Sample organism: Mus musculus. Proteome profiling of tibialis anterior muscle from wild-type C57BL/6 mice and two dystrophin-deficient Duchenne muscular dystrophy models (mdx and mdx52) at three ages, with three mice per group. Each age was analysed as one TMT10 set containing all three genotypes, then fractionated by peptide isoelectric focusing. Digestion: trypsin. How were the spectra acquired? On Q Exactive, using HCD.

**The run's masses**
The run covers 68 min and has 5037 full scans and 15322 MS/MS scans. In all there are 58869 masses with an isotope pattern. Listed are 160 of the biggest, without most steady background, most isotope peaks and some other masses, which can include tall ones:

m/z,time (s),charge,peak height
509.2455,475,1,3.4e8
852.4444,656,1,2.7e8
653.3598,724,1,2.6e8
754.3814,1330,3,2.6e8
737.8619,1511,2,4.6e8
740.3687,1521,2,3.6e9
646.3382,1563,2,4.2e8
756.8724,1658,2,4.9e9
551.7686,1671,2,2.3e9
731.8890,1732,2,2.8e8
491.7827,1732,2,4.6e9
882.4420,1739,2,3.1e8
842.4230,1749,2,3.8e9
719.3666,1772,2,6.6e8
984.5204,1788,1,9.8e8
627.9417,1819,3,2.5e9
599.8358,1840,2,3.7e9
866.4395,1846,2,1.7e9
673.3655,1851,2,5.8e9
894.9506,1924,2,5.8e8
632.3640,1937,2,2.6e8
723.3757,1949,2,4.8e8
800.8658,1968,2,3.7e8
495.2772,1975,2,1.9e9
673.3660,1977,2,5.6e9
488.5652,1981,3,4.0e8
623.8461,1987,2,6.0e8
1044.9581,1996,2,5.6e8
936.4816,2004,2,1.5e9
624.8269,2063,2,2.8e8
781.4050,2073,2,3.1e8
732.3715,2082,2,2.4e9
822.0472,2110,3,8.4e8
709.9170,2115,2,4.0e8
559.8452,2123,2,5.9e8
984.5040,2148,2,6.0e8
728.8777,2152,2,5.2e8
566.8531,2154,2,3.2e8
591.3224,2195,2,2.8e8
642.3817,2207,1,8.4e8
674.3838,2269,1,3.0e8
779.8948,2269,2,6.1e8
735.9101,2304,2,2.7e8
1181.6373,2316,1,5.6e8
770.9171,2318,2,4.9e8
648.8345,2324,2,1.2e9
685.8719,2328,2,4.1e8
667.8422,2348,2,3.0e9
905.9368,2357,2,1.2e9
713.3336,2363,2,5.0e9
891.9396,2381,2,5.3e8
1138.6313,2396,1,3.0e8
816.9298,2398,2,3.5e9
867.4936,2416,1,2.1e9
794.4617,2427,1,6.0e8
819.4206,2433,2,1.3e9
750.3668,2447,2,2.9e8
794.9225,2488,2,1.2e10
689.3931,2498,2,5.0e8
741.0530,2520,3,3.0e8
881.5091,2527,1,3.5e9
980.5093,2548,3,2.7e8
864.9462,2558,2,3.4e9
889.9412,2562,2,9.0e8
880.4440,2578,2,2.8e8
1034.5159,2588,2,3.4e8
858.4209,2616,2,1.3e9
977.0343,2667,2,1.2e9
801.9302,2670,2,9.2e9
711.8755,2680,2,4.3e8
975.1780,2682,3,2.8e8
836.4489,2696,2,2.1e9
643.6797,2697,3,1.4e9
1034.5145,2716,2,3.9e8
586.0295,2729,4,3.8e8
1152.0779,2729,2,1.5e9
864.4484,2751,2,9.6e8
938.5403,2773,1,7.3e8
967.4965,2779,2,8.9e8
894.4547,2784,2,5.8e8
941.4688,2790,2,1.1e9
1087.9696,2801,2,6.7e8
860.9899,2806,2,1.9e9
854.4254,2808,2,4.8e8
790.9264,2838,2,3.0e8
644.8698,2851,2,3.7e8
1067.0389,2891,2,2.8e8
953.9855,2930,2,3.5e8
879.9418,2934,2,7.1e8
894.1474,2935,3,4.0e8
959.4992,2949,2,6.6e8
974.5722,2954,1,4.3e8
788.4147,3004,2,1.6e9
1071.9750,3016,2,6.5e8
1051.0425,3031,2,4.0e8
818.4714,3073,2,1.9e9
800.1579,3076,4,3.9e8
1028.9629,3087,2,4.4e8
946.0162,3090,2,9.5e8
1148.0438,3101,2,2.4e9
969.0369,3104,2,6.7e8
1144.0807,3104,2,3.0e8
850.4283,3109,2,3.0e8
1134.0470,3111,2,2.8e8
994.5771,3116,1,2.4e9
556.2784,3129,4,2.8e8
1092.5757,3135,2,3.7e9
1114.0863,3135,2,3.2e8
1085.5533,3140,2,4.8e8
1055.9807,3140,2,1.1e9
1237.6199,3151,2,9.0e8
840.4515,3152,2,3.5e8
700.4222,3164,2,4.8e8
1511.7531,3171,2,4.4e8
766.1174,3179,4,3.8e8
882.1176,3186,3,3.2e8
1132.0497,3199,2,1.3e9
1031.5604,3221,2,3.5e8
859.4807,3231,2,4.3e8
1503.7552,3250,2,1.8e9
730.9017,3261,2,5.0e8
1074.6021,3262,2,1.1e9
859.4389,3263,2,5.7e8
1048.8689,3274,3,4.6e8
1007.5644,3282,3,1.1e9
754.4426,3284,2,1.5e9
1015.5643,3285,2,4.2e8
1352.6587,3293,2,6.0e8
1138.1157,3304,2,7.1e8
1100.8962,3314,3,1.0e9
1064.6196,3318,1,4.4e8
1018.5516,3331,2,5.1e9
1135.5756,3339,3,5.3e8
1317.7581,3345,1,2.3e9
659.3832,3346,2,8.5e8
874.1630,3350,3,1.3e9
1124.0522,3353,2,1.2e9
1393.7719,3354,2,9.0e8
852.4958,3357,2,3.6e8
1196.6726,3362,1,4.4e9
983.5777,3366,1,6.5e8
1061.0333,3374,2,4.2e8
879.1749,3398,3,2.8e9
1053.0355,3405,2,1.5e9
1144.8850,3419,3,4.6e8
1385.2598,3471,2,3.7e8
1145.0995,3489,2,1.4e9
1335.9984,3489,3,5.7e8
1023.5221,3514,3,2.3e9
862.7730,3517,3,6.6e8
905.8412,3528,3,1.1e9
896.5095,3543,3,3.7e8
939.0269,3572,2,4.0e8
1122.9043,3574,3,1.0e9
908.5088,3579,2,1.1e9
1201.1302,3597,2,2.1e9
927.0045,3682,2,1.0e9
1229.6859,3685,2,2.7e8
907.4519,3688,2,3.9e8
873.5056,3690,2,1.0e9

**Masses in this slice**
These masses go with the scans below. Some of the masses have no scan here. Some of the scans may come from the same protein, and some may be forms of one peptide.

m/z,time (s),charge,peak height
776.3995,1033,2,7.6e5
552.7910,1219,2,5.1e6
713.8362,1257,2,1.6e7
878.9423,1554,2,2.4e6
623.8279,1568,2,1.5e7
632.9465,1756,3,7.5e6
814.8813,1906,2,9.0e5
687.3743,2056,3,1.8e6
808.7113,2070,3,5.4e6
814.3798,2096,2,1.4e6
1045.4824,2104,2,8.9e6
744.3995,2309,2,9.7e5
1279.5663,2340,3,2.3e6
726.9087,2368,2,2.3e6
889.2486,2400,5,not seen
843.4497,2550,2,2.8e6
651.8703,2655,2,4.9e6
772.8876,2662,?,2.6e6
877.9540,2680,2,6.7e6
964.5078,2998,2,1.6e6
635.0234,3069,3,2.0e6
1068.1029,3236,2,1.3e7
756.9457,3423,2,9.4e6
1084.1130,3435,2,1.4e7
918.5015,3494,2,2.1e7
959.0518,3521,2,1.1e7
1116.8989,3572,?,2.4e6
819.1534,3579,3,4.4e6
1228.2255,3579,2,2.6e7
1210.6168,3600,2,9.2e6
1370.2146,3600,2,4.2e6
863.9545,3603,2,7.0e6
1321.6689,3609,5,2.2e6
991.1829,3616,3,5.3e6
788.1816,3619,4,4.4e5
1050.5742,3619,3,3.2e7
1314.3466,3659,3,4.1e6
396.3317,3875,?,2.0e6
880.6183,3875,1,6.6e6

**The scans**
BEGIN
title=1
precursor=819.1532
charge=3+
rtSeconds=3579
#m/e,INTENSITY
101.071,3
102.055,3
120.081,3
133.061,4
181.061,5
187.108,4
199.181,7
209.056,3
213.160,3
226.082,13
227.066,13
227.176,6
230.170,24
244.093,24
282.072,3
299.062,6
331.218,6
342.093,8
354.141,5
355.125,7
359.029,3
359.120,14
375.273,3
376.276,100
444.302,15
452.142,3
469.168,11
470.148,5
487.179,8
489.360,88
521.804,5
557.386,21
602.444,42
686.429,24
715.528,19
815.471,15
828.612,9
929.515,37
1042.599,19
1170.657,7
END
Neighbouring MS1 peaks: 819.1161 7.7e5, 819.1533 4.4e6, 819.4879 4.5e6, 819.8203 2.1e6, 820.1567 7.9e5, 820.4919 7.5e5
Assigned peaks:
mz,ion
376.276,y1 +K[+229.1629]
489.360,y2 +I
602.444,y3 +L
715.528,y4 +L
828.612,y5 +L
331.218,b1 +[+229.1629]-T
444.302,b2 +I
557.386,b3 +L
686.429,b4 +E
815.471,b5 +E
929.515,b6 +N
1042.599,b7 +I
1170.657,b8 +Q
199.181,internal-IL-CO
213.160,internal-VL
226.082,internal-EN-H2O
227.176,internal-IL
244.093,internal-EN
359.120,internal-DQD
487.179,internal-QDQD
101.071,Q immonium
102.055,E immonium
230.170,intact tag
Top candidate: [+229.1629]-TILEENIQDQDVLLLIK[+229.1629] (very strong, 99%)
Protein: Ubiquitin-associated domain-containing protein 1 (Ubac1, Q8VDI7)

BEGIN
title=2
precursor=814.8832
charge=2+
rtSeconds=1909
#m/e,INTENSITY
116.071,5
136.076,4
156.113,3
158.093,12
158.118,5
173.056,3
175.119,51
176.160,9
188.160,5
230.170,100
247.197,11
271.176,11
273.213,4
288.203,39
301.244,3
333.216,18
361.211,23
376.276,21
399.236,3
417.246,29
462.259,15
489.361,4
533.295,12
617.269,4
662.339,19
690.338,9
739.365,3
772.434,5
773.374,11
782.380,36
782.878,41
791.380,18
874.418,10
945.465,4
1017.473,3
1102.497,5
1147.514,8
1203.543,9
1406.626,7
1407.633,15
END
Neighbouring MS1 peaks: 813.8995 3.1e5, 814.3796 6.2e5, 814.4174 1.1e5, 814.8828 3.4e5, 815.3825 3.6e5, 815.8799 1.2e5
Assigned peaks:
mz,ion
175.119,y1 +R
288.203,y2 +L
417.246,y3 +E
690.338,y6 +ASD
361.211,b1 +[+229.1629]-M
462.259,b2 +T
533.295,b3 +A
662.339,b4 +E
791.380,b5 +E
158.093,y1-NH3
271.176,y2-NH3
399.236,y3-H2O
1102.497,y10-CH4SO
1203.543,y11-CH4SO
773.374,b5-H2O
874.418,b6-CH4SO
1147.514,b9-CH4SO
333.216,a1
782.380,parent-CH4SO++
230.170,intact tag
782.878,parent-CH4SO++ isotope
Top candidate: [+229.1629]-MTAEEM[+15.9949]ASDELR selected as M+1 (very strong, 99%)
Protein: Transcription elongation factor A protein 3 (Tcea3, P23881)

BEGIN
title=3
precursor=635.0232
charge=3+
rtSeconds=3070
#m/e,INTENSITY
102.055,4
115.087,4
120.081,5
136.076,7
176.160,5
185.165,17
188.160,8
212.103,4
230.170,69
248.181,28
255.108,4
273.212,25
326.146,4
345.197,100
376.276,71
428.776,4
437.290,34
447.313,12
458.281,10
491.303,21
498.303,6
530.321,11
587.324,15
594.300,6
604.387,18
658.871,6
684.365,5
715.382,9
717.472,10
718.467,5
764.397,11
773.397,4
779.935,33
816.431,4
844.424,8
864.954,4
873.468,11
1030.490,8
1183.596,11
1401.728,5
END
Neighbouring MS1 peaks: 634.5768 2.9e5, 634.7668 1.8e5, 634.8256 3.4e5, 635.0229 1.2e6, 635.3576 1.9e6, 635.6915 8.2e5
Assigned peaks:
mz,ion
376.276,y1 +K[+229.1629]
491.303,y2 +D
604.387,y3 +I
717.472,y4 +L
437.290,y5++ +R
530.321,y7++ +AD
658.871,y9++ +QE
779.935,y11++ +LE
345.197,b1 +[+229.1629]-N[+0.9840]
458.281,b2 +L
587.324,b3 +E
715.382,b4 +Q
844.424,b5 +E
1030.490,b7 +AD
764.397,b11++
428.776,y5-NH3++
816.431,a5
498.303,internal-DRLI
102.055,E immonium
230.170,intact tag
Top candidate: [+229.1629]-N[+0.9840]LEQEADRLIDK[+229.1629] (very strong, 99%)
Protein: Laminin subunit alpha-2 (Lama2, Q60675)

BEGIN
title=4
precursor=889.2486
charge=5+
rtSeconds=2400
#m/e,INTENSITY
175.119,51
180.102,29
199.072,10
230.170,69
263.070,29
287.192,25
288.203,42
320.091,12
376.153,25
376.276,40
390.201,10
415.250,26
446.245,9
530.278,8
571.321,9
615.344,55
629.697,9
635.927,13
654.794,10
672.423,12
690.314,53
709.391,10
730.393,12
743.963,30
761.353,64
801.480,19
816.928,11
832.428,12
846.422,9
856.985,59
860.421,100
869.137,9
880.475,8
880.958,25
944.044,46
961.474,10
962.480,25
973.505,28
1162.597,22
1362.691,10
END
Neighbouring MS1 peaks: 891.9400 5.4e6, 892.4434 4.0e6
Assigned peaks:
mz,ion
175.119,y1 +R
635.927,y6++
743.963,y8++ +SE
801.480,y9++ +D
944.044,y12++ +GLD
629.697,y12+++
446.245,b2 +[+229.1629]-TD
690.314,b4 +ED
761.353,b5 +A
860.421,b6 +V
973.505,b7 +L
832.428,a6
263.070,internal-M[+15.9949]D
320.091,internal-M[+15.9949]DG
376.153,internal-LM[+15.9949]D
230.170,intact tag
Top candidate: [+229.1629]-TDEDAVLM[+15.9949]DGLTESDTASVNEN[+0.9840]GLDDSEK[+229.1629]K[+229.1629]PQRR selected as M+2 (moderate, 70%); or [+229.1629]-TDEDAVLM[+15.9949]DGLTESDTASVNENGLDDSEK[+229.1629]K[+229.1629]PQRR selected as M+3 (very weak, 15%)
Protein: RNA-binding protein FXR1 (Fxr1, Q61584)

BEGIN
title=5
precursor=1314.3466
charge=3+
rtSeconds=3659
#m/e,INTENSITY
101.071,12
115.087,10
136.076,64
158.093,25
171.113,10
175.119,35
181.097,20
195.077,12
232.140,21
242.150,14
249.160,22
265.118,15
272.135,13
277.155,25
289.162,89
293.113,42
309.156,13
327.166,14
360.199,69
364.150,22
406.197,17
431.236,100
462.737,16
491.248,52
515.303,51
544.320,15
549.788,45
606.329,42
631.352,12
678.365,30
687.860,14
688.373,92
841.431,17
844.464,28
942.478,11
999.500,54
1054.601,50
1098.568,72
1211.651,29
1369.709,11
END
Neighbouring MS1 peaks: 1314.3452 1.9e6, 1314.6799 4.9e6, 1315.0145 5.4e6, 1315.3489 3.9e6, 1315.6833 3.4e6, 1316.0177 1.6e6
Assigned peaks:
mz,ion
175.119,y1 +R
232.140,y2 +G
289.162,y3 +G
360.199,y4 +A
431.236,y5 +A
544.320,y6 +I
631.352,y7 +S
688.373,y8 +G
844.464,y10 +GV
1054.601,y12 +PL
1369.709,y15 +GEE
515.303,b3 +[+229.1629]-GLD
678.365,b4 +Y
841.431,b5 +Y
942.478,b6 +T
999.500,b7 +G
1098.568,b8 +V
1211.651,b9 +I
158.093,y1-NH3
272.135,y3-NH3
171.113,internal-AV
242.150,internal-LQ
249.160,internal-IY-CO
265.118,internal-YT
277.155,internal-IY
293.113,internal-YE
309.156,internal-PTQ-H2O
327.166,internal-PTQ
364.150,internal-YEA
406.197,internal-IYE
101.071,Q immonium
136.076,Y immonium
Top candidate: [+229.1629]-GLDYYTGVIYEAVLLQM[+15.9949]PTQAGEEPLGVGSIAAGGR (very strong, 99%)
Protein: Histidine--tRNA ligase, cytoplasmic (Hars1, Q61035)

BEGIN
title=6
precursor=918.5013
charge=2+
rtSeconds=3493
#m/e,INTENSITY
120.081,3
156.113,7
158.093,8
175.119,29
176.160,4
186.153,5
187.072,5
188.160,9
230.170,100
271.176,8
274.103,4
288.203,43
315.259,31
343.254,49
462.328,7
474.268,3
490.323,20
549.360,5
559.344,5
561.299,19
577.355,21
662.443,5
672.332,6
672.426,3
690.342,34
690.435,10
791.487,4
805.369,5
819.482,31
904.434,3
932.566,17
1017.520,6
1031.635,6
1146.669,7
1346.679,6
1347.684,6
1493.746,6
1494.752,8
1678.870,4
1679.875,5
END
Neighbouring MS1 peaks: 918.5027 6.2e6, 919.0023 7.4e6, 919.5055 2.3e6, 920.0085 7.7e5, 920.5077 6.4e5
Assigned peaks:
mz,ion
175.119,y1 +R
288.203,y2 +I
474.268,y4 +GE
561.299,y5 +S
690.342,y6 +E
805.369,y7 +D
904.434,y8 +V
1017.520,y9 +L
1346.679,y12 +SLE
1493.746,y13 +F
343.254,b1 +[+229.1629]-L
490.323,b2 +F
577.355,b3 +S
690.435,b4 +L
819.482,b5 +E
932.566,b6 +L
1031.635,b7 +V
1146.669,b8 +D
158.093,y1-NH3
271.176,y2-NH3
672.332,y6-H2O
559.344,b3-H2O
672.426,b4-H2O
315.259,a1
462.328,a2
549.360,a3
662.443,a4
791.487,a5
187.072,internal-GE
274.103,internal-ESG
120.081,F immonium
230.170,intact tag
1347.684,y12 isotope
1494.752,y13 isotope
Top candidate: [+229.1629]-LFSLELVDESGEIR (very strong, 99%)
Protein: Replication protein A 70 kDa DNA-binding subunit (Rpa1, Q8VEE4)

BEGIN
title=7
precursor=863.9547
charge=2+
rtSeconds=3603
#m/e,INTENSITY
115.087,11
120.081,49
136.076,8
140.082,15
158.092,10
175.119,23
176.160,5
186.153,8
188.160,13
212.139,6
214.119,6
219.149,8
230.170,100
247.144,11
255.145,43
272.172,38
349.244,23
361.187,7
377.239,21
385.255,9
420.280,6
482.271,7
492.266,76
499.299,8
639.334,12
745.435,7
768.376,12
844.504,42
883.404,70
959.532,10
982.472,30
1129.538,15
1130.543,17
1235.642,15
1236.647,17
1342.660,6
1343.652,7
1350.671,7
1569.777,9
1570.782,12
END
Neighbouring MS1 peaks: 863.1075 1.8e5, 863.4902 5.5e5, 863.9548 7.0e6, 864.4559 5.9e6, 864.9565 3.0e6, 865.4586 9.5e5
Assigned peaks:
mz,ion
175.119,y1 +R
272.172,y2 +P
385.255,y3 +I
499.299,y4 +N
745.435,y6 +FV
844.504,y7 +V
959.532,y8 +D
1235.642,y10 +FE
1350.671,y11 +D
377.239,b1 +[+229.1629]-F
492.266,b2 +D
639.334,b3 +F
768.376,b4 +E
883.404,b5 +D
982.472,b6 +V
1129.538,b7 +F
1342.660,b9 +VN
158.092,y1-NH3
255.145,y2-NH3
482.271,y4-NH3
349.244,a1
214.119,internal-VN
219.149,internal-VF-CO
247.144,internal-VF
361.187,internal-FVN
120.081,F immonium
230.170,intact tag
1130.543,b7 isotope
1236.647,y10 isotope
1343.652,b9 isotope
Top candidate: [+229.1629]-FDFEDVFVNIPR (very strong, 99%)
Protein: NADH dehydrogenase [ubiquinone] 1 alpha subcomplex subunit 9, mitochondrial (Ndufa9, Q9DC69)

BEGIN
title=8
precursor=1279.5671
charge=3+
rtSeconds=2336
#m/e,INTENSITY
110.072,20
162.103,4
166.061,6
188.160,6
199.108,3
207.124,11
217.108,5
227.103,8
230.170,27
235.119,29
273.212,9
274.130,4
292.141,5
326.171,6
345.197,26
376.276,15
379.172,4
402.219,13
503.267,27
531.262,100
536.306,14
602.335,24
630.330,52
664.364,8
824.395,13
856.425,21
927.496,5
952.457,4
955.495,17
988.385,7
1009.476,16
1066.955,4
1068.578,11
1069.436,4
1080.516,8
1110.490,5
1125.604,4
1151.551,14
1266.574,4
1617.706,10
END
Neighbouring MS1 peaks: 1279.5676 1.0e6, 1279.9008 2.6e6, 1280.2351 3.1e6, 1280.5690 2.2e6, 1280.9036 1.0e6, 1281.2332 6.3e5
Assigned peaks:
mz,ion
376.276,y1 +K[+229.1629]
536.306,y2 +C[+57.0215]
664.364,y3 +Q
824.395,y4 +C[+57.0215]
952.457,y5 +Q
1009.476,y6 +G
1080.516,y7 +A
1151.551,y8 +A
1266.574,y9 +D
1110.490,y18++
345.197,b1 +[+229.1629]-D
402.219,b2 +G
531.262,b3 +Q[+0.9840]
630.330,b4 +V
856.425,b6 +PE
955.495,b7 +V
1068.578,b8 +L
1125.604,b9 +G
1617.706,b13
503.267,a3
602.335,a4
927.496,a7
199.108,internal-PE-CO
207.124,internal-PH-CO
227.103,internal-PE
235.119,internal-PH
292.141,internal-PHG
326.171,internal-Q[+0.9840]VP
379.172,internal-PHGS
110.072,H immonium
230.170,intact tag
Top candidate: [+229.1629]-DGQ[+0.9840]VPEVLGC[+57.0215]GC[+57.0215]DPHGSISSQC[+57.0215]DAAGQC[+57.0215]QC[+57.0215]K[+229.1629] (very strong, 99%)
Protein: Basement membrane-specific heparan sulfate proteoglycan core protein (Hspg2, Q05793)

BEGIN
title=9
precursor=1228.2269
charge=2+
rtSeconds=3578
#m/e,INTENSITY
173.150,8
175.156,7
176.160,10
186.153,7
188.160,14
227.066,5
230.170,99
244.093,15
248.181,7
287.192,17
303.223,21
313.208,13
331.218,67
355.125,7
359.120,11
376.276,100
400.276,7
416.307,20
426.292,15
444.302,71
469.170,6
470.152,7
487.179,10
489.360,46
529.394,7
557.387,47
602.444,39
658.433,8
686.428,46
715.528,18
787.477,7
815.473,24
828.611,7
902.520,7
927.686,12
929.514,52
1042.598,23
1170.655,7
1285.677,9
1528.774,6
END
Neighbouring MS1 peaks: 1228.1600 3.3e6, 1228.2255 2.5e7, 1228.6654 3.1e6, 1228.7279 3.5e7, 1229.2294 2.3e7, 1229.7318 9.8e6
Same neutral mass as scan 1, at another charge and at about the same time. Shared peaks include that scan's b6, b7, b8, y1, y2, y3, y4 and y5.
Assigned peaks:
mz,ion
376.276,y1 +K[+229.1629]
489.360,y2 +I
602.444,y3 +L
715.528,y4 +L
828.611,y5 +L
927.686,y6 +V
331.218,b1 +[+229.1629]-T
444.302,b2 +I
557.387,b3 +L
686.428,b4 +E
815.473,b5 +E
929.514,b6 +N
1042.598,b7 +I
1170.655,b8 +Q
1285.677,b9 +D
1528.774,b11 +QD
426.292,b2-H2O
303.223,a1
416.307,a2
529.394,a3
658.433,a4
787.477,a5
244.093,internal-EN
359.120,internal-DQD
487.179,internal-QDQD
230.170,intact tag
Top candidate: [+229.1629]-TILEENIQDQDVLLLIK[+229.1629] (very strong, 99%)
Protein: Ubiquitin-associated domain-containing protein 1 (Ubac1, Q8VDI7)

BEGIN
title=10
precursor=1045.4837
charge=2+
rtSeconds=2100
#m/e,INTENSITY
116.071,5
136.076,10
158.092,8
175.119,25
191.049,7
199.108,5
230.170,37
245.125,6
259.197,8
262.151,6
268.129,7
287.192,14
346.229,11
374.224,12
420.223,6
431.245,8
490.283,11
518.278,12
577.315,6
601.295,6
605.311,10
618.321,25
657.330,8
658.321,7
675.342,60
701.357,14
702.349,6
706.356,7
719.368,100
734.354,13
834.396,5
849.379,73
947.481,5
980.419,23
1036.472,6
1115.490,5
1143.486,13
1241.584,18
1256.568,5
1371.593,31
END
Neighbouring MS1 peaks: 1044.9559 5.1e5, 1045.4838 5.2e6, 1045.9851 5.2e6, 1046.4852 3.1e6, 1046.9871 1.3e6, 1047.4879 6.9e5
Assigned peaks:
mz,ion
175.119,y1 +R
262.151,y2 +S
420.223,y4 +SA
618.321,y6 +PT
719.368,y7 +T
834.396,y8 +D
947.481,y9 +L
1241.584,y11 +MY
287.192,b1 +[+229.1629]-G
374.224,b2 +S
431.245,b3 +G
518.278,b4 +S
605.311,b5 +S
734.354,b6 +E
849.379,b7 +D
980.419,b8 +M
1143.486,b9 +Y
1256.568,b10 +L
1371.593,b11 +D
158.092,y1-NH3
245.125,y2-NH3
601.295,y6-NH3
701.357,y7-H2O
702.349,y7-NH3
259.197,a1
346.229,a2
490.283,a4
577.315,a5
706.356,a6
1115.490,a9
1036.472,parent-H2O++
199.108,internal-TP
136.076,Y immonium
230.170,intact tag
Top candidate: [+229.1629]-GSGSSEDMYLDTPTSASR (very strong, 99%)
Protein: Protein phosphatase 1 regulatory subunit 3A (Ppp1r3a, Q99MR9)

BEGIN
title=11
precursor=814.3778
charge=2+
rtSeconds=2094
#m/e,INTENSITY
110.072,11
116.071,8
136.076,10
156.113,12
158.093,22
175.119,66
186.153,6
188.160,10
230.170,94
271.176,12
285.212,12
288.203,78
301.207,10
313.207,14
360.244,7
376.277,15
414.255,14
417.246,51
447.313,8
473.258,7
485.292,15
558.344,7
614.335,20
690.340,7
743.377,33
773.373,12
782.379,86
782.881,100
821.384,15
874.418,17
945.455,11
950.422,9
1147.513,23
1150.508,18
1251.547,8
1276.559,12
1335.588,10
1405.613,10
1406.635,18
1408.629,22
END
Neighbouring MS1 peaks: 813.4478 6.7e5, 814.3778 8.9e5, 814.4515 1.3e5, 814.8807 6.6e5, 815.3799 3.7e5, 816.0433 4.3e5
Assigned peaks:
mz,ion
175.119,y1 +R
288.203,y2 +L
417.246,y3 +E
690.340,y6 +ASD
821.384,y7 +M
950.422,y8 +E
1150.508,y10 +AE
1251.547,y11 +T
158.093,y1-NH3
271.176,y2-NH3
414.255,b2-CH4SO
485.292,b3-CH4SO
614.335,b4-CH4SO
743.377,b5-CH4SO
874.418,b6-CH4SO
945.455,b7-CH4SO
1147.513,b9-CH4SO
1276.559,b10-CH4SO
782.379,parent-CH4SO++
230.170,intact tag
782.881,parent-CH4SO++ isotope
Top candidate: [+229.1629]-M[+15.9949]TAEEMASDELR (very strong, 99%)
Protein: Transcription elongation factor A protein 3 (Tcea3, P23881)

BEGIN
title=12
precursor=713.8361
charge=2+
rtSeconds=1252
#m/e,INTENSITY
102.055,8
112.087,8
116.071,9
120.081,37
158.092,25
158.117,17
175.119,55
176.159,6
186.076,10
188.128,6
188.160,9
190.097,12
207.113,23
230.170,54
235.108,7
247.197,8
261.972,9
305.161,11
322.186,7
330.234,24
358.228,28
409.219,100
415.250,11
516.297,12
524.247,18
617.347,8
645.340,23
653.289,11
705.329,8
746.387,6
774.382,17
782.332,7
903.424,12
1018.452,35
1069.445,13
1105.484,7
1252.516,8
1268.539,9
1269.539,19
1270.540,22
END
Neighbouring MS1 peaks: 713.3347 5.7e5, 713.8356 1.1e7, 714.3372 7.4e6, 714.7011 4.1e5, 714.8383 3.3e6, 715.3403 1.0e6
Assigned peaks:
mz,ion
175.119,y1 +R
322.186,y2 +F
409.219,y3 +S
524.247,y4 +D
653.289,y5 +E
782.332,y6 +E
1069.445,y9 +GTE
358.228,b1 +[+229.1629]-Q
415.250,b2 +G
516.297,b3 +T
645.340,b4 +E
774.382,b5 +E
903.424,b6 +E
1018.452,b7 +D
1105.484,b8 +S
158.092,y1-NH3
305.161,y2-NH3
330.234,a1
617.347,a4
746.387,a5
705.329,parent-NH3++
207.113,internal-SF-CO
235.108,internal-SF
102.055,E immonium
112.087,R-NH3 immonium
120.081,F immonium
230.170,intact tag
Top candidate: [+229.1629]-QGTEEEDSFR (very strong, 99%)
Protein: Protein mono-ADP-ribosyltransferase PARP3 (Parp3, Q3ULW8)

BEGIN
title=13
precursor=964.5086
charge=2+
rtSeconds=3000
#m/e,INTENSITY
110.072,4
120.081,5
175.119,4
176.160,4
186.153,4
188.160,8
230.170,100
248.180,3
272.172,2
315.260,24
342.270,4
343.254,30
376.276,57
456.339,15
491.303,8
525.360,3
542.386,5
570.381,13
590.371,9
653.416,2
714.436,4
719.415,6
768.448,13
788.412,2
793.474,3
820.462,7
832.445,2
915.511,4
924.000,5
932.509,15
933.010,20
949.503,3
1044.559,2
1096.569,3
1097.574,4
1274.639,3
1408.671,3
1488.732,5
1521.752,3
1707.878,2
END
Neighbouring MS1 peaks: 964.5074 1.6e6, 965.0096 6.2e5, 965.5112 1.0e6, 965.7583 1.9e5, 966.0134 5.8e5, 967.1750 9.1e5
Assigned peaks:
mz,ion
376.276,y1 +K[+229.1629]
491.303,y2 +D
590.371,y3 +V
719.415,y4 +E
820.462,y5 +T
949.503,y6 +E
1096.569,y7 +F
343.254,b1 +[+229.1629]-I
456.339,b2 +L
570.381,b3 +N
832.445,b5 +M[+15.9949]D
1408.671,y10-CH4SO
653.416,b4-CH4SO
768.448,b5-CH4SO
915.511,b6-CH4SO
1044.559,b7-CH4SO
1274.639,b9-CH4SO
315.260,a1
542.386,a3
932.509,parent-CH4SO++
120.081,F immonium
230.170,intact tag
933.010,parent-CH4SO++ isotope
Top candidate: [+229.1629]-ILNM[+15.9949]DFETEVDK[+229.1629] (very strong, 99%)
Protein: Probable ATP-dependent RNA helicase DDX47 (Ddx47, Q9CWX9)

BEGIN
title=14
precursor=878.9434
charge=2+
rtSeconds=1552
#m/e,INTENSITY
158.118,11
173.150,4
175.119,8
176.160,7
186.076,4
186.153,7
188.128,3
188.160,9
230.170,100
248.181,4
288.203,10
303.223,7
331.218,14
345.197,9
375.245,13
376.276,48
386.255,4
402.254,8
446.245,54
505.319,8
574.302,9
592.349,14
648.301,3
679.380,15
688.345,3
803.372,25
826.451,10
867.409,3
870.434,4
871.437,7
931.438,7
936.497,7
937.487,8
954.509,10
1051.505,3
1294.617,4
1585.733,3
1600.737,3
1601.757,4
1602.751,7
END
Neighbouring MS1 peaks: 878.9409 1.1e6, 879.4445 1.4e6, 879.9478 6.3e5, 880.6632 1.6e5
Assigned peaks:
mz,ion
376.276,y1 +K[+229.1629]
505.319,y2 +E
592.349,y3 +S
679.380,y4 +S
826.451,y5 +F
954.509,y6 +Q
331.218,b1 +[+229.1629]-T
446.245,b2 +D
574.302,b3 +Q
688.345,b4 +N
803.372,b5 +D
931.438,b6 +Q
936.497,y6-H2O
937.487,y6-NH3
1294.617,y9-NH3
303.223,a1
870.434,parent-NH3++
230.170,intact tag
Top candidate: [+229.1629]-TDQNDQFSSEK[+229.1629] (very strong, 99%)
Protein: Myosin light chain kinase family, member 4 (Mylk4, A0A5F8MPR5)

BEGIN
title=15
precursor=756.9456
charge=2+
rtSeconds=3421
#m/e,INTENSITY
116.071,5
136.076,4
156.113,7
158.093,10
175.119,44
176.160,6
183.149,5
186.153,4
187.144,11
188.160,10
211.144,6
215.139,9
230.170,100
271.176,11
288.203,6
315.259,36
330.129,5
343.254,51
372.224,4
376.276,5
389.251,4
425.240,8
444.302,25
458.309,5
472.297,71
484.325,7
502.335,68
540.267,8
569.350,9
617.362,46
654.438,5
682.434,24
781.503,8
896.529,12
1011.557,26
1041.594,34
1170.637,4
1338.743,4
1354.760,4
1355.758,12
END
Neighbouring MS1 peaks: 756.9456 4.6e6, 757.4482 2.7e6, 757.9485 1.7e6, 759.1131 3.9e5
Assigned peaks:
mz,ion
175.119,y1 +R
288.203,y2 +L
389.251,y3 +T
502.335,y4 +L
617.362,y5 +D
1041.594,y9
1170.637,y10 +E
343.254,b1 +[+229.1629]-L
472.297,b2 +E
569.350,b3 +P
682.434,b4 +L
781.503,b5 +V
896.529,b6 +D
1011.557,b7 +D
158.093,y1-NH3
271.176,y2-NH3
372.224,y3-NH3
484.325,y4-H2O
315.259,a1
444.302,a2
654.438,a4
183.149,internal-PL-CO
187.144,internal-LT-CO
211.144,internal-PL
215.139,internal-LT
330.129,internal-VDD
425.240,internal-PLVD
540.267,internal-PLVDD
230.170,intact tag
Top candidate: [+229.1629]-LEPLVDDLTLR (very strong, 99%)
Protein: Isoform 2 of Inhibitor of nuclear factor kappa-B kinase-interacting protein (Ikbip, Q9DBZ1-2)

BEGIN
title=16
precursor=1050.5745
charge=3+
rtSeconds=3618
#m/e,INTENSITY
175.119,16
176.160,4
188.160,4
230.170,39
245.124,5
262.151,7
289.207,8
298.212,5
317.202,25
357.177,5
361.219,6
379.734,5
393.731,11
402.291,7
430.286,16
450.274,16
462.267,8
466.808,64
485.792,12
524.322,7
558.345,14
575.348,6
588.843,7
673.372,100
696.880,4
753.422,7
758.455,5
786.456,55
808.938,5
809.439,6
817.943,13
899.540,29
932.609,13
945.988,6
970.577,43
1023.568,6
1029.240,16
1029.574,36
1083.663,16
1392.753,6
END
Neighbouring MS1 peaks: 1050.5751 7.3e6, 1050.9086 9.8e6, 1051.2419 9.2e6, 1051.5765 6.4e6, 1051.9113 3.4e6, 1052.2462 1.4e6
Assigned peaks:
mz,ion
175.119,y1 +R
262.151,y2 +S
361.219,y3 +V
462.267,y4 +T
575.348,y5 +L
932.609,y6 +K[+229.1629]
466.808,y6++
524.322,y7++ +D
588.843,y8++ +E
1392.753,y10 +SE
696.880,y10++
753.422,y11++ +L
817.943,y12++ +E
317.202,b1 +[+229.1629]-S
430.286,b2 +L
558.345,b3 +Q
673.372,b4 +D
786.456,b5 +I
899.540,b6 +I
970.577,b7 +A
1083.663,b8 +I
245.124,y2-NH3
808.938,y12-H2O++
289.207,a1
402.291,a2
1029.240,parent-CH4SO+++
298.212,internal-IIA
357.177,internal-LQD
230.170,intact tag
809.439,y12-H2O++ isotope
1029.574,parent-CH4SO+++ isotope
Top candidate: [+229.1629]-SLQDIIAILGM[+15.9949]DELSEEDK[+229.1629]LTVSR (very strong, 99%)
Protein: ATP synthase F(1) complex catalytic subunit beta, mitochondrial (Atp5f1b, P56480)

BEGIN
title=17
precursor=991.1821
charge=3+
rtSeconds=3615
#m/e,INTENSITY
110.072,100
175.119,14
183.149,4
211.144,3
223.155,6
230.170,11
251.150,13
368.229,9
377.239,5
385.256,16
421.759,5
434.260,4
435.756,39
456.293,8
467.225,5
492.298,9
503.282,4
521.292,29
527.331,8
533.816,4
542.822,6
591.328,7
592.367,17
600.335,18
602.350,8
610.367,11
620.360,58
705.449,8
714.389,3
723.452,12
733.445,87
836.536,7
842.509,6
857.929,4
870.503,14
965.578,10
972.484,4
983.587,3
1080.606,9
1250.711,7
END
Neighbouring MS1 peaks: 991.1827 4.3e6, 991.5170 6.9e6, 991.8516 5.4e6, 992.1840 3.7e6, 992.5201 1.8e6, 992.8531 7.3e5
Assigned peaks:
mz,ion
175.119,y1 +R
385.256,y3 +PL
456.293,y4 +A
527.331,y5 +A
377.239,b1 +[+229.1629]-F
434.260,b2 +G
521.292,b3 +S
620.360,b4 +V
733.445,b5 +L
870.503,b6 +H
435.756,b6++
983.587,b7 +L
492.298,b7++
542.822,b8++ +T
600.335,b9++ +D
714.389,b11++ +LD
857.929,b14++ +DDG
368.229,y3-NH3
610.367,y6-CH4SO
723.452,y7-CH4SO
836.536,y8-CH4SO
1080.606,y10-CH4SO
1250.711,y12-CH4SO
503.282,b3-H2O
602.350,b4-H2O
965.578,b7-H2O
533.816,b8-H2O++
591.328,b9-H2O++
592.367,a4
705.449,a5
842.509,a6
183.149,internal-PL-CO
211.144,internal-PL
223.155,internal-LH-CO
251.150,internal-LH
467.225,internal-HLTD
110.072,H immonium
230.170,intact tag
Top candidate: [+229.1629]-FGSVLHLTDLDDDGLDEIIM[+15.9949]AAPLR (very strong, 99%)
Protein: Phosphatidylinositol-glycan-specific phospholipase D (Gpld1, O70362)

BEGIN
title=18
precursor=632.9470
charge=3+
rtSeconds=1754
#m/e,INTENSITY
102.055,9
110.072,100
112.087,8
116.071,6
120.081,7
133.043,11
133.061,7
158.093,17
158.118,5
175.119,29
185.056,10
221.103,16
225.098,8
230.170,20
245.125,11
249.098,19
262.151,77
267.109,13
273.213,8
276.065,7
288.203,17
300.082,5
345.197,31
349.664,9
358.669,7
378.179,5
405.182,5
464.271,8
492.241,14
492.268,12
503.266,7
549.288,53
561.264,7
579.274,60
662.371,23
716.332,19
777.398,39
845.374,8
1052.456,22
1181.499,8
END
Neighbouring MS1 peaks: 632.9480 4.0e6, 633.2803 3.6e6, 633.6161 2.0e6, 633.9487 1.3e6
Assigned peaks:
mz,ion
175.119,y1 +R
262.151,y2 +S
492.241,y4 +TE
579.274,y5 +S
716.332,y6 +H
358.669,y6++
845.374,y7 +E
345.197,b1 +[+229.1629]-D
492.268,b2 +F
549.288,b3 +G
662.371,b4 +L
777.398,b5 +D
1052.456,b7 +C[+57.0215]D
1181.499,b8 +E
158.093,y1-NH3
245.125,y2-NH3
561.264,y5-H2O
349.664,y6-H2O++
464.271,a2
225.098,internal-HS
249.098,internal-EH-H2O
267.109,internal-EH
276.065,internal-DC[+57.0215]
102.055,E immonium
110.072,H immonium
112.087,R-NH3 immonium
120.081,F immonium
133.043,C(cam) immonium
230.170,intact tag
Top candidate: [+229.1629]-DFGLDC[+57.0215]DEHSTESR (very strong, 99%)
Protein: Growth/differentiation factor 8 (Mstn, O08689)

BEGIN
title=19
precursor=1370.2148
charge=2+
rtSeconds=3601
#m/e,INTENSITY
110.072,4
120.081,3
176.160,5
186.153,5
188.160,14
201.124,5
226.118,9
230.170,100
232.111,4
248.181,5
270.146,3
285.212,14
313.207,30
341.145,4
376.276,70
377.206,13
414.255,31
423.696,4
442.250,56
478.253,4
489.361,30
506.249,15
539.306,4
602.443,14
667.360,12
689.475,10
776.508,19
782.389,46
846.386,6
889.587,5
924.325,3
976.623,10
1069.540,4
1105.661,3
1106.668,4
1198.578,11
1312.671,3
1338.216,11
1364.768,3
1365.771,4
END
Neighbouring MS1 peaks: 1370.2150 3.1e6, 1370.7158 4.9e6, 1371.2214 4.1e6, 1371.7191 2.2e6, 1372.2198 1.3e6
Assigned peaks:
mz,ion
376.276,y1 +K[+229.1629]
489.361,y2 +L
602.443,y3 +L
689.475,y4 +S
776.508,y5 +S
889.587,y6 +L
976.623,y7 +S
1105.661,y8 +E
1364.768,y10 +C[+57.0215]V
377.206,b1 +[+229.1629]-M[+15.9949]
506.249,b2 +E
846.386,b5 +PQD
442.250,b2-CH4SO
539.306,b3-CH4SO
667.360,b4-CH4SO
782.389,b5-CH4SO
1069.540,b8-CH4SO
1198.578,b9-CH4SO
478.253,a2
1338.216,parent-CH4SO++
341.145,internal-PQD
230.170,intact tag
1106.668,y8 isotope
1365.771,y10 isotope
Top candidate: [+229.1629]-M[+15.9949]EPQDSSLEIC[+57.0215]VESLSSLLK[+229.1629] (very strong, 99%)
Protein: E3 ubiquitin-protein ligase HECTD1 (Hectd1, Q69ZR2)

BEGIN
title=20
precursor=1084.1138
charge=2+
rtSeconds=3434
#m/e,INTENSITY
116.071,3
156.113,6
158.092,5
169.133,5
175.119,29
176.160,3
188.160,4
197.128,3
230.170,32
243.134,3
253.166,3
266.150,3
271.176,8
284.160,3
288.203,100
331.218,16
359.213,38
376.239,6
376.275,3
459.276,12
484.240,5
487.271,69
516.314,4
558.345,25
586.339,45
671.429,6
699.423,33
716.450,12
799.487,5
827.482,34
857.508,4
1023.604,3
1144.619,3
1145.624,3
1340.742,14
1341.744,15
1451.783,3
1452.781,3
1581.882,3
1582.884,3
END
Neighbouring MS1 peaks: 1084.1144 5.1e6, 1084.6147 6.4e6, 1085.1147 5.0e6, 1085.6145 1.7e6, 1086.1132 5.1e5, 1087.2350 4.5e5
Assigned peaks:
mz,ion
175.119,y1 +R
288.203,y2 +I
516.314,y4 +LD
857.508,y7 +VLE
1144.619,y10 +SAE
1340.742,y12 +PV
1581.882,y14 +LQ
359.213,b1 +[+229.1629]-E
487.271,b2 +Q
586.339,b3 +V
699.423,b4 +L
827.482,b5 +Q
1023.604,b7 +PV
158.092,y1-NH3
271.176,y2-NH3
1451.783,y13-NH3
331.218,a1
459.276,a2
558.345,a3
671.429,a4
799.487,a5
169.133,internal-PV-CO
197.128,internal-PV
243.134,internal-LE
266.150,internal-PVS-H2O
284.160,internal-PVS
484.240,internal-PVSAE
230.170,intact tag
1145.624,y10 isotope
1341.744,y12 isotope
1452.781,y13-NH3 isotope
1582.884,y14 isotope
Top candidate: [+229.1629]-EQVLQPVSAEVLELDIR (very strong, 99%)
Protein: Guanine nucleotide-binding protein-like 1 (Gnl1, P36916)

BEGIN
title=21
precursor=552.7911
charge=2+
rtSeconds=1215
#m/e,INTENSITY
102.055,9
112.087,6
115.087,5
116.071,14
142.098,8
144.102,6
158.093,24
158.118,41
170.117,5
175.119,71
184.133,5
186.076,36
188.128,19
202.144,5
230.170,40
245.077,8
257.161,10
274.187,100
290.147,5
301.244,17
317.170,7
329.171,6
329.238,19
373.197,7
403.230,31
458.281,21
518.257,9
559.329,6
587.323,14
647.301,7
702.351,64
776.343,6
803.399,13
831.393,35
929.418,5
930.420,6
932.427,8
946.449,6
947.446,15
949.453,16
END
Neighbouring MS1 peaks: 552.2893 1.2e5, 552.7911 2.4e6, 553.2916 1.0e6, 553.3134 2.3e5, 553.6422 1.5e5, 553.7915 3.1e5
Assigned peaks:
mz,ion
175.119,y1 +R
274.187,y2 +V
403.230,y3 +E
518.257,y4 +D
647.301,y5 +E
776.343,y6 +E
329.238,b1 +[+229.1629]-V
458.281,b2 +E
587.323,b3 +E
702.351,b4 +D
831.393,b5 +E
158.093,y1-NH3
257.161,y2-NH3
301.244,a1
559.329,a3
803.399,a5
245.077,internal-ED
102.055,E immonium
112.087,R-NH3 immonium
230.170,intact tag
Top candidate: [+229.1629]-VEEDEVR (very strong, 99%)
Protein: Diacylglycerol O-acyltransferase 1 (Dgat1, Q9Z2A7)

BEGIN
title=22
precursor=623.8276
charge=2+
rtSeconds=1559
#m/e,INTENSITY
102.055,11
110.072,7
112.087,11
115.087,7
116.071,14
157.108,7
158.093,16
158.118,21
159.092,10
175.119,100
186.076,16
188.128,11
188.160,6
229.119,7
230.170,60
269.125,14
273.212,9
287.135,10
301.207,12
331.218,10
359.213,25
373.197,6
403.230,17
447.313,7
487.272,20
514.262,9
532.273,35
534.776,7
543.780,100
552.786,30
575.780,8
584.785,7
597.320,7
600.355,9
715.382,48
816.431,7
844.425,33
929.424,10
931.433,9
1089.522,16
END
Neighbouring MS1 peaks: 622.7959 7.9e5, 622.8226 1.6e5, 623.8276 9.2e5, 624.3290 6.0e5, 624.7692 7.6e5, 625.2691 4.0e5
Assigned peaks:
mz,ion
175.119,y1 +R
403.230,y3 +VE
532.273,y4 +E
359.213,b1 +[+229.1629]-E
487.272,b2 +Q
600.355,b3 +L
715.382,b4 +D
844.425,b5 +E
157.108,y1-H2O
158.093,y1-NH3
287.135,y2-NH3
514.262,y4-H2O
331.218,a1
816.431,a5
229.119,internal-LD
102.055,E immonium
112.087,R-NH3 immonium
230.170,intact tag
Top candidate: [+229.1629]-EQLDEVER (very strong, 99%)
Protein: Intersectin-1 (Itsn1, Q9Z0R4)

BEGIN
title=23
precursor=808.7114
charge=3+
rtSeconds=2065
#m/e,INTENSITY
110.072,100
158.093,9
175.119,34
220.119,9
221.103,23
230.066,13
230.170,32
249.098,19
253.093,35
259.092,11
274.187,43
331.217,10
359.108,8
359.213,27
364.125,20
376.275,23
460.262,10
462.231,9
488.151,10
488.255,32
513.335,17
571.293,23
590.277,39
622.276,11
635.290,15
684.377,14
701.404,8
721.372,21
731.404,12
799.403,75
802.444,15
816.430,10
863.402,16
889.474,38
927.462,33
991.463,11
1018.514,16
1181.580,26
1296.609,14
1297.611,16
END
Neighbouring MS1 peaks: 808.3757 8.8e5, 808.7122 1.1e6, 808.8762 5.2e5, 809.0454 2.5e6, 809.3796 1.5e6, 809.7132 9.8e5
Assigned peaks:
mz,ion
175.119,y1 +R
274.187,y2 +V
731.404,y6
802.444,y7 +A
889.474,y8 +S
1018.514,y9 +E
1181.580,y10 +Y
1296.609,y11 +D
359.213,b1 +[+229.1629]-E
488.255,b2 +E
635.290,b3 +M[+15.9949]
863.402,b5 +LN[+0.9840]
991.463,b6 +Q
622.276,b8++ +HD
158.093,y1-NH3
571.293,b3-CH4SO
684.377,b4-CH4SO
799.403,b5-CH4SO
927.462,b6-CH4SO
331.217,a1
460.262,a2
253.093,internal-HD
110.072,H immonium
230.170,intact tag
1297.611,y11 isotope
Top candidate: [+229.1629]-EEM[+15.9949]LN[+0.9840]QHDYESASLQEVR (very strong, 98%)
Protein: Alpha-actinin-3 (Actn3, O88990)

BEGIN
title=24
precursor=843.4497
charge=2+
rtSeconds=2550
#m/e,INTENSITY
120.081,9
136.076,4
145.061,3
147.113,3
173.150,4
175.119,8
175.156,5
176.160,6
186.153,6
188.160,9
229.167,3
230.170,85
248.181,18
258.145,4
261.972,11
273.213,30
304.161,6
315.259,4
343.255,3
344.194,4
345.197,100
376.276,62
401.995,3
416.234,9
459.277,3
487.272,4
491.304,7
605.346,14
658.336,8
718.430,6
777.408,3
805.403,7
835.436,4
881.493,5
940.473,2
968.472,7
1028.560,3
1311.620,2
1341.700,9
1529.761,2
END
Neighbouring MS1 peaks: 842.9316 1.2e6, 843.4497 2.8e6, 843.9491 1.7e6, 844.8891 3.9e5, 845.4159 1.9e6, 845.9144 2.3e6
Assigned peaks:
mz,ion
376.276,y1 +K[+229.1629]
491.304,y2 +D
605.346,y3 +N
718.430,y4 +I
881.493,y5 +Y
1028.560,y6 +F
1341.700,y10
345.197,b1 +[+229.1629]-N[+0.9840]
416.234,b2 +A
487.272,b3 +A
658.336,b5 +GN
805.403,b6 +F
968.472,b7 +Y
459.277,a3
777.408,a6
940.473,a7
120.081,F immonium
136.076,Y immonium
230.170,intact tag
Top candidate: [+229.1629]-N[+0.9840]AAGNFYINDK[+229.1629] (very strong, 99%)
Protein: Delta-1-pyrroline-5-carboxylate dehydrogenase, mitochondrial (Aldh4a1, Q8CHT0)

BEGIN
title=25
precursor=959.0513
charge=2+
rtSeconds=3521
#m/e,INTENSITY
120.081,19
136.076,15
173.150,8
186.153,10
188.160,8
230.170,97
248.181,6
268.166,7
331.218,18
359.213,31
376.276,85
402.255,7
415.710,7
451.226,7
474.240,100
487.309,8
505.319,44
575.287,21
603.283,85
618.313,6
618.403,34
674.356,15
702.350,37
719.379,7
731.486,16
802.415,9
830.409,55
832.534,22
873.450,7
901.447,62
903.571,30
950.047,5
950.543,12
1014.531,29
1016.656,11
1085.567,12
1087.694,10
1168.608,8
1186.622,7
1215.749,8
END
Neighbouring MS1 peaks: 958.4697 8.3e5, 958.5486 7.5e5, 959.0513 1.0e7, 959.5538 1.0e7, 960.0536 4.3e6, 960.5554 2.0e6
Assigned peaks:
mz,ion
376.276,y1 +K[+229.1629]
505.319,y2 +E
618.403,y3 +I
731.486,y4 +L
832.534,y5 +T
903.571,y6 +A
1016.656,y7 +I
1087.694,y8 +A
1215.749,y9 +Q
359.213,b1 +[+229.1629]-E
474.240,b2 +D
603.283,b3 +E
702.350,b4 +V
830.409,b5 +Q
901.447,b6 +A
1014.531,b7 +I
1085.567,b8 +A
1186.622,b9 +T
487.309,y2-H2O
1168.608,b9-H2O
331.218,a1
575.287,a3
674.356,a4
802.415,a5
873.450,a6
950.047,parent-H2O++
950.543,parent-NH3++
230.170,intact tag
Top candidate: [+229.1629]-EDEVQAIATLIEK[+229.1629] (very strong, 99%)
Protein: Coiled-coil domain-containing protein 43 (Ccdc43, Q9CR29)

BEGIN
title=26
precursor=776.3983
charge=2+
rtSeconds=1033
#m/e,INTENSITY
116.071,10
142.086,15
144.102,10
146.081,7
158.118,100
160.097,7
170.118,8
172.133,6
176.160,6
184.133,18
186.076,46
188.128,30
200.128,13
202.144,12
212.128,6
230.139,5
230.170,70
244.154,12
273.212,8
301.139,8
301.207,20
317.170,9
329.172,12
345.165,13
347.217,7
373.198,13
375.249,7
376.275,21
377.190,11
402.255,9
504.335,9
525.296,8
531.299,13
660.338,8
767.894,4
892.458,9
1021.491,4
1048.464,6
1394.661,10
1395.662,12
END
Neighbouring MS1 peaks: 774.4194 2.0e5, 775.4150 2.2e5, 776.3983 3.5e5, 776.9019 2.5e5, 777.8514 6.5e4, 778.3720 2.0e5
Assigned peaks:
mz,ion
376.275,y1 +K[+229.1629]
504.335,y2 +Q
892.458,y6
1021.491,y7 +E
301.207,b1 +[+229.1629]-A
402.255,b2 +T
531.299,b3 +E
660.338,b4 +E
1048.464,b8
273.212,a1
230.170,intact tag
Top candidate: [+229.1629]-ATEEDGSEQK[+229.1629] (very strong, 99%)
Protein: Antithrombin-III (Serpinc1, P32261)

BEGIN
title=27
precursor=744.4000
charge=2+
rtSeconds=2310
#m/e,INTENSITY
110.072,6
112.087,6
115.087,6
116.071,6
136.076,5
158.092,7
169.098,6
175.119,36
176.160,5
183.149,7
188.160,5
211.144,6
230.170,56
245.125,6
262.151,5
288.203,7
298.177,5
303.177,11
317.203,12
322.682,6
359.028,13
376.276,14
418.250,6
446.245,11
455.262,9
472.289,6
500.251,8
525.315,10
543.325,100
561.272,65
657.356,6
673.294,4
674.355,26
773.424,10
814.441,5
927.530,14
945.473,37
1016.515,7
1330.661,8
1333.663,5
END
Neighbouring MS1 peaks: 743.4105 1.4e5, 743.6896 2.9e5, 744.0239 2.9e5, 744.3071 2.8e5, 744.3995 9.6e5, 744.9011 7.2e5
Assigned peaks:
mz,ion
175.119,y1 +R
262.151,y2 +S
472.289,y4 +PL
543.325,y5 +A
814.441,y8 +VGD
927.530,y9 +I
317.203,b1 +[+229.1629]-S
446.245,b2 +E
561.272,b3 +D
674.355,b4 +I
773.424,b5 +V
945.473,b7 +GD
1016.515,b8 +A
158.092,y1-NH3
245.125,y2-NH3
455.262,y4-NH3
525.315,y5-H2O
418.250,a2
169.098,internal-AP
183.149,internal-PL-CO
211.144,internal-PL
298.177,internal-PLS
112.087,R-NH3 immonium
230.170,intact tag
Top candidate: [+229.1629]-SEDIVGDAPLSR (very strong, 99%)
Protein: Isoform 3 of Titin (Ttn, A2ASS6-3)

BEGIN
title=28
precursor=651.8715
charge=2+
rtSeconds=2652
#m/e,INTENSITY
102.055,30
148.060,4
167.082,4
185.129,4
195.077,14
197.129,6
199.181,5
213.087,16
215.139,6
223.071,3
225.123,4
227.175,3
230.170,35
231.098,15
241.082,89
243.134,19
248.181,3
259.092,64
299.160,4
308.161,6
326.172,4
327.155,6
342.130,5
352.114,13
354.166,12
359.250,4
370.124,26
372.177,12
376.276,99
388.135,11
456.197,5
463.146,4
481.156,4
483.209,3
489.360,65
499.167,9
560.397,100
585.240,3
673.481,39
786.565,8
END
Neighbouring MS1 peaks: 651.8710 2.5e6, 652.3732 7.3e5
Assigned peaks:
mz,ion
376.276,y1 +K[+229.1629]
489.360,y2 +L
560.397,y3 +A
673.481,y4 +I
786.565,y5 +L
259.092,b2 +EE
388.135,b3 +E
359.250,y1-NH3
241.082,b2-H2O
370.124,b3-H2O
499.167,b4-H2O
102.055,a1
231.098,a2
185.129,internal-IA
199.181,internal-LI-CO
215.139,internal-EL-CO
225.123,internal-EL-H2O
227.175,internal-LI
243.134,internal-EL
354.166,internal-EEL-H2O
372.177,internal-EEL
230.170,intact tag
Top candidate: EEEELIALK[+229.1629] (very strong, 99%)
Protein: Troponin T, fast skeletal muscle (Tnnt3, Q9QZ47) (or a close relative)

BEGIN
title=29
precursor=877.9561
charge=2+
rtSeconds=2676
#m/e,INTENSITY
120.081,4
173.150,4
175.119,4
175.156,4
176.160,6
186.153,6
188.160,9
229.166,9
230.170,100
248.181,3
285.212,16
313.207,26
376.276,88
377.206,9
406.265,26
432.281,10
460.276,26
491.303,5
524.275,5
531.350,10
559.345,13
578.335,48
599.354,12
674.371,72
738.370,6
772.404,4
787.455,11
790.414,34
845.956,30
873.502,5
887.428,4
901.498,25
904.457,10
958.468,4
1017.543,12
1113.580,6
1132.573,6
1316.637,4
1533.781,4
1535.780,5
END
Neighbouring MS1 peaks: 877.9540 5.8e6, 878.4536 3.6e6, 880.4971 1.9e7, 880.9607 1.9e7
Assigned peaks:
mz,ion
376.276,y1 +K[+229.1629]
491.303,y2 +D
578.335,y3 +S
790.414,y5 +PD
904.457,y6 +N
1017.543,y7 +L
1132.573,y8 +D
377.206,b1 +[+229.1629]-M[+15.9949]
524.275,b2 +F
738.370,b4 +VD
772.404,y5-H2O
887.428,y6-NH3
460.276,b2-CH4SO
559.345,b3-CH4SO
674.371,b4-CH4SO
787.455,b5-CH4SO
901.498,b6-CH4SO
1113.580,b8-CH4SO
845.956,parent-CH4SO++
120.081,F immonium
230.170,intact tag
Top candidate: [+229.1629]-M[+15.9949]FVDLNPDSDK[+229.1629] (very strong, 99%)
Protein: Guanine nucleotide-binding protein subunit alpha-11 (Gna11, P21278) (or a close relative)

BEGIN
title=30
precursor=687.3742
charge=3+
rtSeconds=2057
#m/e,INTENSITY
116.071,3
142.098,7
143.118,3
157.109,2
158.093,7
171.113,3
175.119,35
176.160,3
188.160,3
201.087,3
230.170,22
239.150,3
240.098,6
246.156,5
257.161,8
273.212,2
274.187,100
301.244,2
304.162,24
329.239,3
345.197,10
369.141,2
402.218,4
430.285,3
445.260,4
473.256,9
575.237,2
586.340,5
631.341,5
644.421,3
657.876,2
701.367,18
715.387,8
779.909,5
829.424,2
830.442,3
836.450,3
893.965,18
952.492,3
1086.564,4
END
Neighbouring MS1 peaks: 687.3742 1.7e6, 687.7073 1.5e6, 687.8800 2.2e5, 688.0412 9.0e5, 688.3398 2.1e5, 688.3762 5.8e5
Assigned peaks:
mz,ion
175.119,y1 +R
274.187,y2 +V
631.341,y5 +ELD
345.197,b1 +[+229.1629]-N[+0.9840]
402.218,b2 +G
473.256,b3 +A
586.340,b4 +L
701.367,b5 +D
829.424,b6 +Q
657.876,b8++ +QK[+229.1629]
715.387,b9++ +D
779.909,b10++ +E
836.450,b11++ +L
893.965,b12++ +D
157.109,y1-H2O
158.093,y1-NH3
257.161,y2-NH3
445.260,a3
230.170,intact tag
Top candidate: [+229.1629]-N[+0.9840]GALDQQK[+229.1629]DELDVR (very strong, 99%)
Protein: Nucleoprotein TPR (Tpr, F6ZDS4)

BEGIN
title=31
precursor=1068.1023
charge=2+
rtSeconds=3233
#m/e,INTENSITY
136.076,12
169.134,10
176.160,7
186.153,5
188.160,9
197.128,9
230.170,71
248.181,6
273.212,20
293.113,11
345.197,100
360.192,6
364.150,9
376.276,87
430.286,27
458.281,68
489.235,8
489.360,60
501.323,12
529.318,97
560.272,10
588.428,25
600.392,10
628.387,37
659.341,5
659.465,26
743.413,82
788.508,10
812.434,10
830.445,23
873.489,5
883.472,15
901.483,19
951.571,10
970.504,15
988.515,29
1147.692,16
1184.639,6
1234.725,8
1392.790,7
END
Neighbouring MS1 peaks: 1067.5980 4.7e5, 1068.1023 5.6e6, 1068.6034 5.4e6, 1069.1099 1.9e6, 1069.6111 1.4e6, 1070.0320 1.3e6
Assigned peaks:
mz,ion
376.276,y1 +K[+229.1629]
489.360,y2 +I
588.428,y3 +V
659.465,y4 +A
788.508,y5 +Q[+0.9840]
951.571,y6 +Y
1147.692,y8 +PV
1234.725,y9 +S
1392.790,y11 +SA
345.197,b1 +[+229.1629]-D
458.281,b2 +L
529.318,b3 +A
628.387,b4 +V
743.413,b5 +D
830.445,b6 +S
901.483,b7 +A
988.515,b8 +S
1184.639,b10 +PV
812.434,b6-H2O
883.472,b7-H2O
970.504,b8-H2O
430.286,a2
501.323,a3
600.392,a4
873.489,a7
169.134,internal-PV-CO
197.128,internal-PV
293.113,internal-YQ[+0.9840]
360.192,internal-PVY
364.150,internal-YQ[+0.9840]A
489.235,internal-PVYQ[+0.9840]
560.272,internal-PVYQ[+0.9840]A
659.341,internal-PVYQ[+0.9840]AV
136.076,Y immonium
230.170,intact tag
Top candidate: [+229.1629]-DLAVDSASPVYQ[+0.9840]AVIK[+229.1629] (very strong, 99%)
Protein: LIM domain-binding protein 3 (Ldb3, Q9JKS4)

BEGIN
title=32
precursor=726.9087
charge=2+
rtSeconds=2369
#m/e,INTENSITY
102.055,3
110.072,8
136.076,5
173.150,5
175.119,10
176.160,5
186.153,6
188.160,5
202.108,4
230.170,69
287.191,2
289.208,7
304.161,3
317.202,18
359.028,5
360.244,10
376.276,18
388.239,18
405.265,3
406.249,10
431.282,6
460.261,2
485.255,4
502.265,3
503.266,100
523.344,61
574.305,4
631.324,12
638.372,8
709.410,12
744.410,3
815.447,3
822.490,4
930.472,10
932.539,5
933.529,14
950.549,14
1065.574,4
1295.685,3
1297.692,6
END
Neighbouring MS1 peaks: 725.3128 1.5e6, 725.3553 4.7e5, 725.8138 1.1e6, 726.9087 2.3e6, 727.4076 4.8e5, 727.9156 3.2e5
Assigned peaks:
mz,ion
376.276,y1 +K[+229.1629]
523.344,y2 +F
638.372,y3 +D
709.410,y4 +A
822.490,y5 +I
950.549,y6 +Q
1065.574,y7 +D
317.202,b1 +[+229.1629]-S
388.239,b2 +A
503.266,b3 +D
631.324,b4 +Q
744.410,b5 +I
815.447,b6 +A
930.472,b7 +D
932.539,y6-H2O
933.529,y6-NH3
485.255,b3-H2O
289.208,a1
360.244,a2
230.170,intact tag
Top candidate: [+229.1629]-SADQIADFK[+229.1629] (very strong, 99%)
Protein: Isoform MLC3 of Myosin light chain 1/3, skeletal muscle isoform (Myl1, P05977-2) (or a close relative)

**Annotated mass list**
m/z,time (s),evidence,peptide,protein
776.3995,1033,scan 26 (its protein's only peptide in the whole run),[+229.1629]-ATEEDGSEQK[+229.1629],Serpinc1 (rests on one peptide)
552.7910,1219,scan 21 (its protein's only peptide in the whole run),[+229.1629]-VEEDEVR,Dgat1 (rests on one peptide)
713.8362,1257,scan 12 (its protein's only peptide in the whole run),[+229.1629]-QGTEEEDSFR,Parp3 (rests on one peptide)
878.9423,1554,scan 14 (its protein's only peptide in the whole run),[+229.1629]-TDQNDQFSSEK[+229.1629],Mylk4 (rests on one peptide)
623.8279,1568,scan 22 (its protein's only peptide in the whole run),[+229.1629]-EQLDEVER,Itsn1 (rests on one peptide)
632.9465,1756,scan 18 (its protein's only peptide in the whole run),[+229.1629]-DFGLDC[+57.0215]DEHSTESR,Mstn (rests on one peptide)
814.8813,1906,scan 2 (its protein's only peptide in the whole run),[+229.1629]-MTAEEM[+15.9949]ASDELR selected as M+1,Tcea3 (rests on one peptide)
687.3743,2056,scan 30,[+229.1629]-N[+0.9840]GALDQQK[+229.1629]DELDVR,Tpr
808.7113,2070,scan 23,[+229.1629]-EEM[+15.9949]LN[+0.9840]QHDYESASLQEVR,Actn3
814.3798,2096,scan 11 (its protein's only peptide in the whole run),[+229.1629]-M[+15.9949]TAEEMASDELR,Tcea3 (rests on one peptide)
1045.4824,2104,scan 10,[+229.1629]-GSGSSEDMYLDTPTSASR,Ppp1r3a
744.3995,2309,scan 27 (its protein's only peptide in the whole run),[+229.1629]-SEDIVGDAPLSR,Ttn (rests on one peptide)
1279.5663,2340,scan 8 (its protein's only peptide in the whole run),[+229.1629]-DGQ[+0.9840]VPEVLGC[+57.0215]GC[+57.0215]DPHGSISSQC[+57.0215]DAAGQC[+57.0215]QC[+57.0215]K[+229.1629],Hspg2 (rests on one peptide)
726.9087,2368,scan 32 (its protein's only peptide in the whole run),[+229.1629]-SADQIADFK[+229.1629],Myl1 (or a close relative) (rests on one peptide)
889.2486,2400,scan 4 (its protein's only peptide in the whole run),[+229.1629]-TDEDAVLM[+15.9949]DGLTESDTASVNEN[+0.9840]GLDDSEK[+229.1629]K[+229.1629]PQRR selected as M+2 (uncertain),Fxr1 (rests on one peptide)
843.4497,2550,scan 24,[+229.1629]-N[+0.9840]AAGNFYINDK[+229.1629],Aldh4a1
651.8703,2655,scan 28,EEEELIALK[+229.1629],Tnnt3 (or a close relative)
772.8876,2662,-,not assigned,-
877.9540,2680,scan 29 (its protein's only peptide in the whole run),[+229.1629]-M[+15.9949]FVDLNPDSDK[+229.1629],Gna11 (or a close relative) (rests on one peptide)
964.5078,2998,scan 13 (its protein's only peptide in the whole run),[+229.1629]-ILNM[+15.9949]DFETEVDK[+229.1629],Ddx47 (rests on one peptide)
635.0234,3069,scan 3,[+229.1629]-N[+0.9840]LEQEADRLIDK[+229.1629],Lama2
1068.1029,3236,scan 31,[+229.1629]-DLAVDSASPVYQ[+0.9840]AVIK[+229.1629],Ldb3
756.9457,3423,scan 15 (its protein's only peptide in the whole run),[+229.1629]-LEPLVDDLTLR,Ikbip (rests on one peptide)
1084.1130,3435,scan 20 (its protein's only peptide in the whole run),[+229.1629]-EQVLQPVSAEVLELDIR,Gnl1 (rests on one peptide)
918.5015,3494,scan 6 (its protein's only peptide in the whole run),[+229.1629]-LFSLELVDESGEIR,Rpa1 (rests on one peptide)
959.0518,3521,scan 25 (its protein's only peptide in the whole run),[+229.1629]-EDEVQAIATLIEK[+229.1629],Ccdc43 (rests on one peptide)
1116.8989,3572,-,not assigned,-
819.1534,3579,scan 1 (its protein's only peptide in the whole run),[+229.1629]-TILEENIQDQDVLLLIK[+229.1629],Ubac1 (rests on one peptide)
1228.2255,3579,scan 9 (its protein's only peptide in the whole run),[+229.1629]-TILEENIQDQDVLLLIK[+229.1629],Ubac1 (rests on one peptide)
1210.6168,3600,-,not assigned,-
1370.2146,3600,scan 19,[+229.1629]-M[+15.9949]EPQDSSLEIC[+57.0215]VESLSSLLK[+229.1629],Hectd1
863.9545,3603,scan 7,[+229.1629]-FDFEDVFVNIPR,Ndufa9
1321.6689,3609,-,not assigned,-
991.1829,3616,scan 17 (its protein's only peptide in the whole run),[+229.1629]-FGSVLHLTDLDDDGLDEIIM[+15.9949]AAPLR,Gpld1 (rests on one peptide)
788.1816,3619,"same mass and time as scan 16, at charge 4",[+229.1629]-SLQDIIAILGM[+15.9949]DELSEEDK[+229.1629]LTVSR,Atp5f1b
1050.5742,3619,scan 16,[+229.1629]-SLQDIIAILGM[+15.9949]DELSEEDK[+229.1629]LTVSR,Atp5f1b
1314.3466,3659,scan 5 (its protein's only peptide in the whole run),[+229.1629]-GLDYYTGVIYEAVLLQM[+15.9949]PTQAGEEPLGVGSIAAGGR,Hars1 (rests on one peptide)
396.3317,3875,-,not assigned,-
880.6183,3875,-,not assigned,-